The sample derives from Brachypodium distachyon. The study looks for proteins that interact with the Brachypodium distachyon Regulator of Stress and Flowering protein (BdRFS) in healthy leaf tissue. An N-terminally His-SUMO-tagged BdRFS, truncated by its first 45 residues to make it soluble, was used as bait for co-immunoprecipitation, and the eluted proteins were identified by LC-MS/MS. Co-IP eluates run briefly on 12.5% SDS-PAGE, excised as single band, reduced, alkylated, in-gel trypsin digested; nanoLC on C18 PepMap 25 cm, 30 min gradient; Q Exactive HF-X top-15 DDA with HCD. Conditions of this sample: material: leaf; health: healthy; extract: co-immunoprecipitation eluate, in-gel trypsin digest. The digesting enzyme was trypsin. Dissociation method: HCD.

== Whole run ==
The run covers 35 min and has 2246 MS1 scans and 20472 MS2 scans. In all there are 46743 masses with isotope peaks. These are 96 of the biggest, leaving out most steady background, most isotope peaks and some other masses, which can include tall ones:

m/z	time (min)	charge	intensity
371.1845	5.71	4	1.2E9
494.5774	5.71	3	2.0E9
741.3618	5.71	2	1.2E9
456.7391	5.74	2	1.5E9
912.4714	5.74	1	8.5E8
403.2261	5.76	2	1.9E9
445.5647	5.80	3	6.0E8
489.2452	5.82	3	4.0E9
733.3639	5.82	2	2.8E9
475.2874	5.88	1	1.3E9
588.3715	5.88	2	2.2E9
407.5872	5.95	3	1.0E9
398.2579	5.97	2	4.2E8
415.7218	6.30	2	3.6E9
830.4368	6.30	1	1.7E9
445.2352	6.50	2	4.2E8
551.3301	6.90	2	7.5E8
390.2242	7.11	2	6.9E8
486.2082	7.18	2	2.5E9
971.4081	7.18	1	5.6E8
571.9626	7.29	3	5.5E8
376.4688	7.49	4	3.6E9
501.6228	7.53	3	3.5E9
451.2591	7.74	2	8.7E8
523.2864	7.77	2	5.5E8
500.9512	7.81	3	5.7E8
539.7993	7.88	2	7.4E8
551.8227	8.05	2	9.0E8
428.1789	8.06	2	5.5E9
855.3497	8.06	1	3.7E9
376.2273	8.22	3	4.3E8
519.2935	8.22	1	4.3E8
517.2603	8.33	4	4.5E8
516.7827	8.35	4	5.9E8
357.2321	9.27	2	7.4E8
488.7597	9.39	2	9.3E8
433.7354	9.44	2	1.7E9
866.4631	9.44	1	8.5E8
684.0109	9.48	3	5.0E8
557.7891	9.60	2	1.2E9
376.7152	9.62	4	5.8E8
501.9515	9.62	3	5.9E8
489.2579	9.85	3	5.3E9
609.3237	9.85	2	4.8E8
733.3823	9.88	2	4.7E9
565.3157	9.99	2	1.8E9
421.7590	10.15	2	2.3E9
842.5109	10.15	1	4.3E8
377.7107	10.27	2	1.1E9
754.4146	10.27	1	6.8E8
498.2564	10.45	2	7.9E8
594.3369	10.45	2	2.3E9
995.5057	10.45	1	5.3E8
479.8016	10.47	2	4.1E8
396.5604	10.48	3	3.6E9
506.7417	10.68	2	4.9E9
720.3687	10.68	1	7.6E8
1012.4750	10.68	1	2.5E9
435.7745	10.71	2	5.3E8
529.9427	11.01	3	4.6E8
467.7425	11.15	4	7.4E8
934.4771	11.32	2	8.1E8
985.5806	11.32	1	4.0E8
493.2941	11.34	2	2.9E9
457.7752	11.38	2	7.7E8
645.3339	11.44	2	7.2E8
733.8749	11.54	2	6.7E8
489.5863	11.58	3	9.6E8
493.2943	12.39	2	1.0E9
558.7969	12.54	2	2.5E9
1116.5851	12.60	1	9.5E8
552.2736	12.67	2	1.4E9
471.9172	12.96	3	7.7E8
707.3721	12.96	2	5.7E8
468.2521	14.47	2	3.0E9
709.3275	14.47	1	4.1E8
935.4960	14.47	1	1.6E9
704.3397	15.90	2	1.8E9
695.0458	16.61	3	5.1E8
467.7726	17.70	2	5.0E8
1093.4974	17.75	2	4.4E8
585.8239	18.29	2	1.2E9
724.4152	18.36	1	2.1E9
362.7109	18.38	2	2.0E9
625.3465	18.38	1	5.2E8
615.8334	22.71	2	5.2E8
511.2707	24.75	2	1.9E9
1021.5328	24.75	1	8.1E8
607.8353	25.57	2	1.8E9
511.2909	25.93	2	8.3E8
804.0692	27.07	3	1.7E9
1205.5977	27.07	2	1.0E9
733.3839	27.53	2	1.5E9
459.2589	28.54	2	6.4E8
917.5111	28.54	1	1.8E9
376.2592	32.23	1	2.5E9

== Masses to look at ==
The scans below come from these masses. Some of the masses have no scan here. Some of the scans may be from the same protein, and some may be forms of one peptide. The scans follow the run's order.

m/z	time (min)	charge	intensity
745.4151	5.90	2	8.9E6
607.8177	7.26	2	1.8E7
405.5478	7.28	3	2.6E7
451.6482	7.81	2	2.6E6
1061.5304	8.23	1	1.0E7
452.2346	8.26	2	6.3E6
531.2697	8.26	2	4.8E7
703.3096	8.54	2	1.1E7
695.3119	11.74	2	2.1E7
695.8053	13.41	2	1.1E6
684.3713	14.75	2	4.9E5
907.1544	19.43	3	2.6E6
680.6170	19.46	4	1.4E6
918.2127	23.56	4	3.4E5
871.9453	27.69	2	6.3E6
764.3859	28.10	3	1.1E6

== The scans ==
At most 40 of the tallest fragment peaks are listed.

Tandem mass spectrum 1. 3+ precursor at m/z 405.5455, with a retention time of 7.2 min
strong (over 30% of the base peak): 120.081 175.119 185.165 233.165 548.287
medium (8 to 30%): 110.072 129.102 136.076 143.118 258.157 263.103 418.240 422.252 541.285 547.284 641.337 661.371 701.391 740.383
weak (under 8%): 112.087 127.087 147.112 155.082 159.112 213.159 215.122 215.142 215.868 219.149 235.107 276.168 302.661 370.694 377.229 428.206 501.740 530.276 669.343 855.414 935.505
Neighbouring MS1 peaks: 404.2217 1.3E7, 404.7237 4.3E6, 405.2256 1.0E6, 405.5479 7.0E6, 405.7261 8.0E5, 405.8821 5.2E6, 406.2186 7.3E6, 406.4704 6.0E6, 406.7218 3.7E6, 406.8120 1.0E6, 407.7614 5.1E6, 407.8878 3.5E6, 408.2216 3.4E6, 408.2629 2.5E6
Candidate: LVFDAQHQTR - 0.90
Protein: Subtilisin-like protease (BRADI_2g51440v3, A0A0Q3N0I0)
Peak labels:
- y1+, 175.119
- y2+, 276.168
- y4+, 541.285
- y5+, 669.343
- y6+, 740.383
- y6++, 370.694
- y7+, 855.414
- y7++, 428.206
- y8++, 501.740
- b2+, 213.159
- y2-H2O+, 258.157
- a2+, 185.165
- int(FD-CO), 235.107
- int(FD), 263.103
- imm(H), 110.072
- imm(R-NH3), 112.087
- imm(F), 120.081

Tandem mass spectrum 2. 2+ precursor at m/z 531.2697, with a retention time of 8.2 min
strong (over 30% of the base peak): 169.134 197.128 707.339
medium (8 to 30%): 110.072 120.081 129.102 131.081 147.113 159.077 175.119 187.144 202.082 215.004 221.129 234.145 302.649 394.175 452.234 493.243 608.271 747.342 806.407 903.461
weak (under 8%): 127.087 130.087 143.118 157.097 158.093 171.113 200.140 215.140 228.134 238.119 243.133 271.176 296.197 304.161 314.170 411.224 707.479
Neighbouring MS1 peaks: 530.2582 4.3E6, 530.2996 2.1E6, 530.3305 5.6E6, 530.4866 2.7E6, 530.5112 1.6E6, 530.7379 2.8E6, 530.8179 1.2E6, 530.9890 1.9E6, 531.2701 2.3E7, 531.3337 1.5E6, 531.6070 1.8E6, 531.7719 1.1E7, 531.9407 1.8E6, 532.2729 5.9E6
Candidate: ASPVVDVC[+57.0215]SK - 0.99
Protein: Subtilisin-like protease (BRADI_2g51440v3, A0A0Q3N0I0)
Peak labels:
- y1+, 147.113
- y2+, 234.145
- y3+, 394.175
- y4+, 493.243
- y5+, 608.271
- y6+, 707.339
- y7+, 806.407
- y8+, 903.461
- y8++, 452.234
- b2+, 159.077
- y1-H2O+, 129.102
- y1-NH3+, 130.087
- b3-H2O+, 238.119
- a2+, 131.081
- a3+, 228.134
- int(PV-CO), 169.134
- int(PV), 197.128
- int(PVV), 296.197
- int(VVD), 314.170
- int(PVVD), 411.224

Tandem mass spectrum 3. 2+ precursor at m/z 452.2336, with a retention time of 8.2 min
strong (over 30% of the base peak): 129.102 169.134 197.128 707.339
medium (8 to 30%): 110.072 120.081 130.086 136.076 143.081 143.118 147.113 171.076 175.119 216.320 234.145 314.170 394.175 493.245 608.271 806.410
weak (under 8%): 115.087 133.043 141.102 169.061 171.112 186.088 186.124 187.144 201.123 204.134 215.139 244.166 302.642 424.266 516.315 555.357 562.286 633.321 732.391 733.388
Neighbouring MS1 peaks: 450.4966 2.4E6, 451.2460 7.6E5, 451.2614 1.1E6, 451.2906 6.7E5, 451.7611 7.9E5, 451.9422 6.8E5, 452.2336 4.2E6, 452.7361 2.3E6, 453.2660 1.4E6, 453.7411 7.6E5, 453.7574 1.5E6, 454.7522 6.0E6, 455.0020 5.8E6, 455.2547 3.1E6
Relative to scan 2, the neutral mass is about 158.07 Da lighter. The two peak together, so the shorter may have broken off the longer in the ion source. The peaks in common include that scan's y1+, y2+, y3+, y4+, y5+, y6+ and y7+.
Candidate: PVVDVC[+57.0215]SK - 0.99
Protein: Subtilisin-like protease (BRADI_2g51440v3, A0A0Q3N0I0)
Peak labels:
- y1+, 147.113
- y2+, 234.145
- y3+, 394.175
- y4+, 493.245
- y5+, 608.271
- y6+, 707.339
- y7+, 806.410
- b2+, 197.128
- y1-H2O+, 129.102
- y1-NH3+, 130.086
- a2+, 169.134
- int(VVD), 314.170
- imm(C(cam)), 133.043

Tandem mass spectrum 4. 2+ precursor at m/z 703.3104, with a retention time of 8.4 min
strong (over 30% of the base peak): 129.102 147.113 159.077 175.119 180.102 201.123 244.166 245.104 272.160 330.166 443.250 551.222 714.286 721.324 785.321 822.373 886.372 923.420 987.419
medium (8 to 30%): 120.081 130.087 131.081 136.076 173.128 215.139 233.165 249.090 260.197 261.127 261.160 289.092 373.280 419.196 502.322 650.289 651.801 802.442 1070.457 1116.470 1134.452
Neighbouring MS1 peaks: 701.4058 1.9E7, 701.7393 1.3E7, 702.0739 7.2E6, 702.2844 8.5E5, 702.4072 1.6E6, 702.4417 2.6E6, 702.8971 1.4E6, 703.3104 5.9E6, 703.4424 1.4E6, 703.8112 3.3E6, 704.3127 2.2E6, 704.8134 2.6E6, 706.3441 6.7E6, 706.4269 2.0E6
Candidate: SALM[+15.9949]TTAYNM[+15.9949]DR - 0.99
Protein: Subtilisin-like protease (BRADI_2g51440v3, A0A0Q3N0I0)
Peak labels:
- y1+, 175.119
- y4+, 551.222
- y5+, 714.286
- y6+, 785.321
- y7+, 886.372
- y8+, 987.419
- y9+, 1134.452
- b2+, 159.077
- b3+, 272.160
- b4+, 419.196
- b10+, 1116.470
- y5-CH4SO+, 650.289
- y6-CH4SO+, 721.324
- y7-CH4SO+, 822.373
- y8-CH4SO+, 923.420
- y9-CH4SO+, 1070.457
- a2+, 131.081
- a3+, 244.166
- int(M[+15.9949]T), 249.090
- int(LM[+15.9949]), 261.127
- imm(Y), 136.076

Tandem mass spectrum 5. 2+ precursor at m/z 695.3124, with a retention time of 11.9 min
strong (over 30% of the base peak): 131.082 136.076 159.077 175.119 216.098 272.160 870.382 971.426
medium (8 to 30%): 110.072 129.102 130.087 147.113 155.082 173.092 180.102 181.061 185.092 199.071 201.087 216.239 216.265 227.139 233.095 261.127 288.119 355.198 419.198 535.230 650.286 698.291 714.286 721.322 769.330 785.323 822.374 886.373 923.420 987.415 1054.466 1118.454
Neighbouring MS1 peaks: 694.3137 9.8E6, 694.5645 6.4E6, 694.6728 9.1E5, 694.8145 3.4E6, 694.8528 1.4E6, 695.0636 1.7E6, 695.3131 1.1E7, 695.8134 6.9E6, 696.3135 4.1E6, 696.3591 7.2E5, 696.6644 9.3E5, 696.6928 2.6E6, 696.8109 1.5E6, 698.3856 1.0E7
Relative to scan 4, this peptide measures about 16.00 Da lighter. Recurring here: that scan's b2+, b3+, b4+ and y1+. Shifted by that mass: scan 4's y4+ to 535.230, y5+ to 698.291, y6+ to 769.330, y7+ to 870.382, y8+ to 971.426.
Candidate: SALM[+15.9949]TTAYNMDR - 0.99
Protein: Subtilisin-like protease (BRADI_2g51440v3, A0A0Q3N0I0)
Peak labels:
- y1+, 175.119
- y4+, 535.230
- y5+, 698.291
- y6+, 769.330
- y7+, 870.382
- y8+, 971.426
- y9+, 1118.454
- b2+, 159.077
- b3+, 272.160
- b4+, 419.198
- y9-CH4SO+, 1054.466
- b4-CH4SO+, 355.198
- a2+, 131.082
- int(TA-H2O), 155.082
- int(TA), 173.092
- int(LM[+15.9949]), 261.127
- imm(Y), 136.076

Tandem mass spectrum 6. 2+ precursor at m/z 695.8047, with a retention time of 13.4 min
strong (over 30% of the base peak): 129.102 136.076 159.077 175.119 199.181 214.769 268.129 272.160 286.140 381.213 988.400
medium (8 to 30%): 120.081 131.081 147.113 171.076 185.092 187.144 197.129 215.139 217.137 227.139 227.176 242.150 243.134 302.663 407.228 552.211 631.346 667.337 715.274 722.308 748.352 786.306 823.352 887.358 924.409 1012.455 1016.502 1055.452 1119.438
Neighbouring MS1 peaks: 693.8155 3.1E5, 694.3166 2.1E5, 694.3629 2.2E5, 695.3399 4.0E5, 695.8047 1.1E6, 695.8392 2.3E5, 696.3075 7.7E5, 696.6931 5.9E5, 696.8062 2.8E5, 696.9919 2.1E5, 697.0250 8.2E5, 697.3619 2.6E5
Relative to scan 5, the neutral mass is about 0.98 Da heavier. Shared peaks include that scan's b2+, b3+ and y1+. Shifted by that mass: scan 5's y9+ to 1119.438.
Candidate: SALMTTAYN[+0.9840]M[+15.9949]DR - 0.95
Protein: Subtilisin-like protease (BRADI_2g51440v3, A0A0Q3N0I0)
Peak labels:
- y1+, 175.119
- y4+, 552.211
- y5+, 715.274
- y6+, 786.306
- y7+, 887.358
- y8+, 988.400
- y9+, 1119.438
- b2+, 159.077
- b3+, 272.160
- y6-CH4SO+, 722.308
- y8-CH4SO+, 924.409
- y9-CH4SO+, 1055.452
- a2+, 131.081
- imm(Y), 136.076

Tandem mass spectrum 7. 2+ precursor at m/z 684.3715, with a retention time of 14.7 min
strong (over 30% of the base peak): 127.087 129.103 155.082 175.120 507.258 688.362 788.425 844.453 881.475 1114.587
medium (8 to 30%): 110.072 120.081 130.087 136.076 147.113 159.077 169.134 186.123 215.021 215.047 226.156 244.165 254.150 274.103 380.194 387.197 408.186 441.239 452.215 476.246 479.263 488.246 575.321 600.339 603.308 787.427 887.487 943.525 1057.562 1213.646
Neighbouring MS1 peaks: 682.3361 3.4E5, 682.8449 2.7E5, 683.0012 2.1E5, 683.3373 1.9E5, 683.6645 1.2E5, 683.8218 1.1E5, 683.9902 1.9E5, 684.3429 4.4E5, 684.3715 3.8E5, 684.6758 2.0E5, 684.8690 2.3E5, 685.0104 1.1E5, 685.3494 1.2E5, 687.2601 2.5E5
Candidate: GPVGNVGVTVTPDR - 0.99
Protein: Subtilisin-like protease (BRADI_2g51440v3, A0A0Q3N0I0)
Peak labels:
- y1+, 175.120
- y3+, 387.197
- y4+, 488.246
- y6+, 688.362
- y7+, 787.427
- y8+, 844.453
- y9+, 943.525
- y10+, 1057.562
- y11+, 1114.587
- y12+, 1213.646
- b2+, 155.082
- b3+, 254.150
- b5-NH3+, 408.186
- b6-NH3+, 507.258
- a2+, 127.087
- a3+, 226.156

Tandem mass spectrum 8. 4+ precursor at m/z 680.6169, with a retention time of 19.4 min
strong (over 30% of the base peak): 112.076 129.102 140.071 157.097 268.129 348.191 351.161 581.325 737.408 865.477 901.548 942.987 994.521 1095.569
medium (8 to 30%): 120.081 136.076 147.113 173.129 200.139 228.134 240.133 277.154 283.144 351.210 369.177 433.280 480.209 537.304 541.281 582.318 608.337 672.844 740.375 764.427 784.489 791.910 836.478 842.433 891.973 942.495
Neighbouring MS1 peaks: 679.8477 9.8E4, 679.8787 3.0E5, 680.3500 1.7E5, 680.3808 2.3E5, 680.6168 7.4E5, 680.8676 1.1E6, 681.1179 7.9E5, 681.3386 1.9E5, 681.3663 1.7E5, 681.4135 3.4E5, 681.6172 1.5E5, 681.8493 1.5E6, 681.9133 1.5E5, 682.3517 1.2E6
Candidate: RGPVGNVGVTVTPDRLVFDAQHQTR - 0.90
Protein: Subtilisin-like protease (BRADI_2g51440v3, A0A0Q3N0I0)
Peak labels:
- y4+, 541.281
- y6+, 740.375
- y13++, 791.910
- y14++, 842.433
- y15++, 891.973
- y16++, 942.495
- b6+, 581.325
- b8+, 737.408
- b9+, 836.478
- imm(F), 120.081

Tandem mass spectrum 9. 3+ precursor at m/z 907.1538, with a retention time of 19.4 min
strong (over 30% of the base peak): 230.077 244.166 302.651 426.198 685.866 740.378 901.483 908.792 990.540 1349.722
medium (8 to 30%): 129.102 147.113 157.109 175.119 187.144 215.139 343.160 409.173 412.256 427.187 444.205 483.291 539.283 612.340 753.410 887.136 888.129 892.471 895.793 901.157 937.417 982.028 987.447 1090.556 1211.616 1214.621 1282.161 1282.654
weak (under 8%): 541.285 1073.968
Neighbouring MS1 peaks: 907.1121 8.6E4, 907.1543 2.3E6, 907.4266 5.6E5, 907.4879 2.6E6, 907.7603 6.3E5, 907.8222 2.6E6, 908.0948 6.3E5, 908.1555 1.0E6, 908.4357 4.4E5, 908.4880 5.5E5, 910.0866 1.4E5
Compared with scan 1, this peptide measures about 1504.82 Da heavier. The peaks in common include scan 1's y1+, y4+ and y6+.
Candidate: RGPVGNVGVTVTPDRLVFDAQHQTR - 0.90
Protein: Subtilisin-like protease (BRADI_2g51440v3, A0A0Q3N0I0)
Peak labels:
- y1+, 175.119
- y4+, 541.285
- y6+, 740.378
- y10+, 1214.621
- y11++, 685.866
- y24++, 1282.161
- b14+, 1349.722
- b15++, 753.410
- b19++, 990.540
- y1-H2O+, 157.109
- b19-NH3++, 982.028
- precursor-H2O+++, 901.157
- precursor-NH3+++, 901.483
- y24++ isotope, 1282.654

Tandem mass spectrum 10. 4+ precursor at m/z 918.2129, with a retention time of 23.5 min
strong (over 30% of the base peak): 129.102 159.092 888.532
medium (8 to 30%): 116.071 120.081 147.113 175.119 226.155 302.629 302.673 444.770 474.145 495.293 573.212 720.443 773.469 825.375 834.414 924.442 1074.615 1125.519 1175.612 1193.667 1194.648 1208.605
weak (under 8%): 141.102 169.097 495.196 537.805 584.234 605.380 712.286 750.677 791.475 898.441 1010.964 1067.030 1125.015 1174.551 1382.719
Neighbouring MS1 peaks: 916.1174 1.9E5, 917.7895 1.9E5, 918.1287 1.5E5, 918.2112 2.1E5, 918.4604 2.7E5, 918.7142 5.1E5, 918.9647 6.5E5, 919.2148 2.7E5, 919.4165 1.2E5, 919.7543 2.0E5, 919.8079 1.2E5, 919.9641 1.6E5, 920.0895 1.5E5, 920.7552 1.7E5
Candidate: STEEHGALVWSDGKHEVASPMVFTWPAPKPGPKP - 0.90
Protein: Subtilisin-like protease (BRADI_2g51440v3, A0A0Q3N0I0)
Peak labels:
- y1+, 116.071
- y5+, 495.293
- y7+, 720.443
- y8+, 791.475
- y9+, 888.532
- y9++, 444.770
- y10+, 1074.615
- y10++, 537.805
- b5+, 584.234
- b7+, 712.286
- b8+, 825.375
- b9+, 924.442
- b19++, 1010.964
- b21++, 1125.015
- b22++, 1174.551
- y2-H2O+, 226.155
- int(PA-CO), 141.102
- int(PA), 169.097
- int(PKPGPK), 605.380
- imm(F), 120.081
- imm(W), 159.092
- b21++ isotope, 1125.519

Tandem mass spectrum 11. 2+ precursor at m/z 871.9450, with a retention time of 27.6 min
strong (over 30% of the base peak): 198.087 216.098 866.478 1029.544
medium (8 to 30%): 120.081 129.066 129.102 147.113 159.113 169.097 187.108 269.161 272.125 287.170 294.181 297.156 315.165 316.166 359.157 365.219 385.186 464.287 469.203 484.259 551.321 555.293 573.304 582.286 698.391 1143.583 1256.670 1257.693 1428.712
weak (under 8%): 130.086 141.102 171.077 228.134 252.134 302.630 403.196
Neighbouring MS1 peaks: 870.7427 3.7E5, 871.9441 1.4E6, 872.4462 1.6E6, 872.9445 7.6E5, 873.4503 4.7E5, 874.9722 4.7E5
Candidate: GASVGDLNYPAFSVAFK - 0.99
Protein: Subtilisin-like protease (BRADI_2g51440v3, A0A0Q3N0I0)
Peak labels:
- y1+, 147.113
- y2+, 294.181
- y3+, 365.219
- y4+, 464.287
- y5+, 551.321
- y6+, 698.391
- y8+, 866.478
- y9+, 1029.544
- y10+, 1143.583
- y11+, 1256.670
- y13+, 1428.712
- b2+, 129.066
- b3+, 216.098
- b4+, 315.165
- y1-H2O+, 129.102
- y1-NH3+, 130.086
- b3-H2O+, 198.087
- b4-H2O+, 297.156
- b6-H2O+, 469.203
- b7-H2O+, 582.286
- a4+, 287.170
- int(PA-CO), 141.102
- int(SV-CO), 159.113
- int(PA), 169.097
- int(SV), 187.108
- int(LN), 228.134
- int(VGD), 272.125
- int(PAF), 316.166
- int(SVGD), 359.157
- int(PAFS), 403.196
- int(PAFSVA), 573.304
- imm(F), 120.081

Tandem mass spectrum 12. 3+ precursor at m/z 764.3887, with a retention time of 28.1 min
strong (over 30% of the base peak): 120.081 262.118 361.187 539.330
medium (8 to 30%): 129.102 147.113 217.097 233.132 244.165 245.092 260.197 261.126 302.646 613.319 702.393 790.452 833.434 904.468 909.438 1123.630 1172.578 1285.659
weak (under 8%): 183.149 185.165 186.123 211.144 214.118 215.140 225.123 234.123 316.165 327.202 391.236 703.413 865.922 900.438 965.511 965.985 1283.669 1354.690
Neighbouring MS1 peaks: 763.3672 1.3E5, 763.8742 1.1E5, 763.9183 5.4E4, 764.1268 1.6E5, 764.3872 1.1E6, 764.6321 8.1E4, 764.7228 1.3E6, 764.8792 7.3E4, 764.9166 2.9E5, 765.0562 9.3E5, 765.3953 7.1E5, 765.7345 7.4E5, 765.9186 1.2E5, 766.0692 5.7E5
Candidate: FNVLSGTSMAC[+57.0215]PHVSGIAAMLK - 0.99
Protein: Subtilisin-like protease (BRADI_2g51440v3, A0A0Q3N0I0)
Peak labels:
- y1+, 147.113
- y2+, 260.197
- y3+, 391.236
- y7+, 703.413
- y8+, 790.452
- y11+, 1123.630
- y12+, 1283.669
- y13+, 1354.690
- y17++, 865.922
- y18++, 909.438
- y19++, 965.985
- b2+, 262.118
- b3+, 361.187
- y1-H2O+, 129.102
- y18-H2O++, 900.438
- b2-NH3+, 245.092
- a2+, 234.123
- int(NV-CO), 186.123
- int(NV), 214.118
- int(NVL), 327.202
- imm(F), 120.081

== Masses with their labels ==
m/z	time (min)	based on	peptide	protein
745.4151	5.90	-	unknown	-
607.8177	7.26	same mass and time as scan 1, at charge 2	LVFDAQHQTR	Subtilisin-like protease (A0A0Q3N0I0)
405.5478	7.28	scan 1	LVFDAQHQTR	Subtilisin-like protease (A0A0Q3N0I0)
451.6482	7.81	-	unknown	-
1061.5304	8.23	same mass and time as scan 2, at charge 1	ASPVVDVC[+57.0215]SK	Subtilisin-like protease (A0A0Q3N0I0)
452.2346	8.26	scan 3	PVVDVC[+57.0215]SK	Subtilisin-like protease (A0A0Q3N0I0)
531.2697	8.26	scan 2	ASPVVDVC[+57.0215]SK	Subtilisin-like protease (A0A0Q3N0I0)
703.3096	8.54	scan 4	SALM[+15.9949]TTAYNM[+15.9949]DR	Subtilisin-like protease (A0A0Q3N0I0)
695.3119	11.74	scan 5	SALM[+15.9949]TTAYNMDR	Subtilisin-like protease (A0A0Q3N0I0)
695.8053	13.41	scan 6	SALMTTAYN[+0.9840]M[+15.9949]DR	Subtilisin-like protease (A0A0Q3N0I0)
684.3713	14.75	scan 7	GPVGNVGVTVTPDR	Subtilisin-like protease (A0A0Q3N0I0)
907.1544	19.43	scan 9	RGPVGNVGVTVTPDRLVFDAQHQTR	Subtilisin-like protease (A0A0Q3N0I0)
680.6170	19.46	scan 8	RGPVGNVGVTVTPDRLVFDAQHQTR	Subtilisin-like protease (A0A0Q3N0I0)
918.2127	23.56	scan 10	STEEHGALVWSDGKHEVASPMVFTWPAPKPGPKP	Subtilisin-like protease (A0A0Q3N0I0)
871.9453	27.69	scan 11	GASVGDLNYPAFSVAFK	Subtilisin-like protease (A0A0Q3N0I0)
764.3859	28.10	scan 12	FNVLSGTSMAC[+57.0215]PHVSGIAAMLK	Subtilisin-like protease (A0A0Q3N0I0)

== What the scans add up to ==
- Scans 1, 2, 3, 4, 5, 6, 7, 8, 9, 10, 11 and 12: 9 peptides of Subtilisin-like protease (BRADI_2g51440v3, A0A0Q3N0I0). These scans cover residues 542-563, 576-587, 650-659, 662-678, 706-730 and 745-778 of its 783 residues.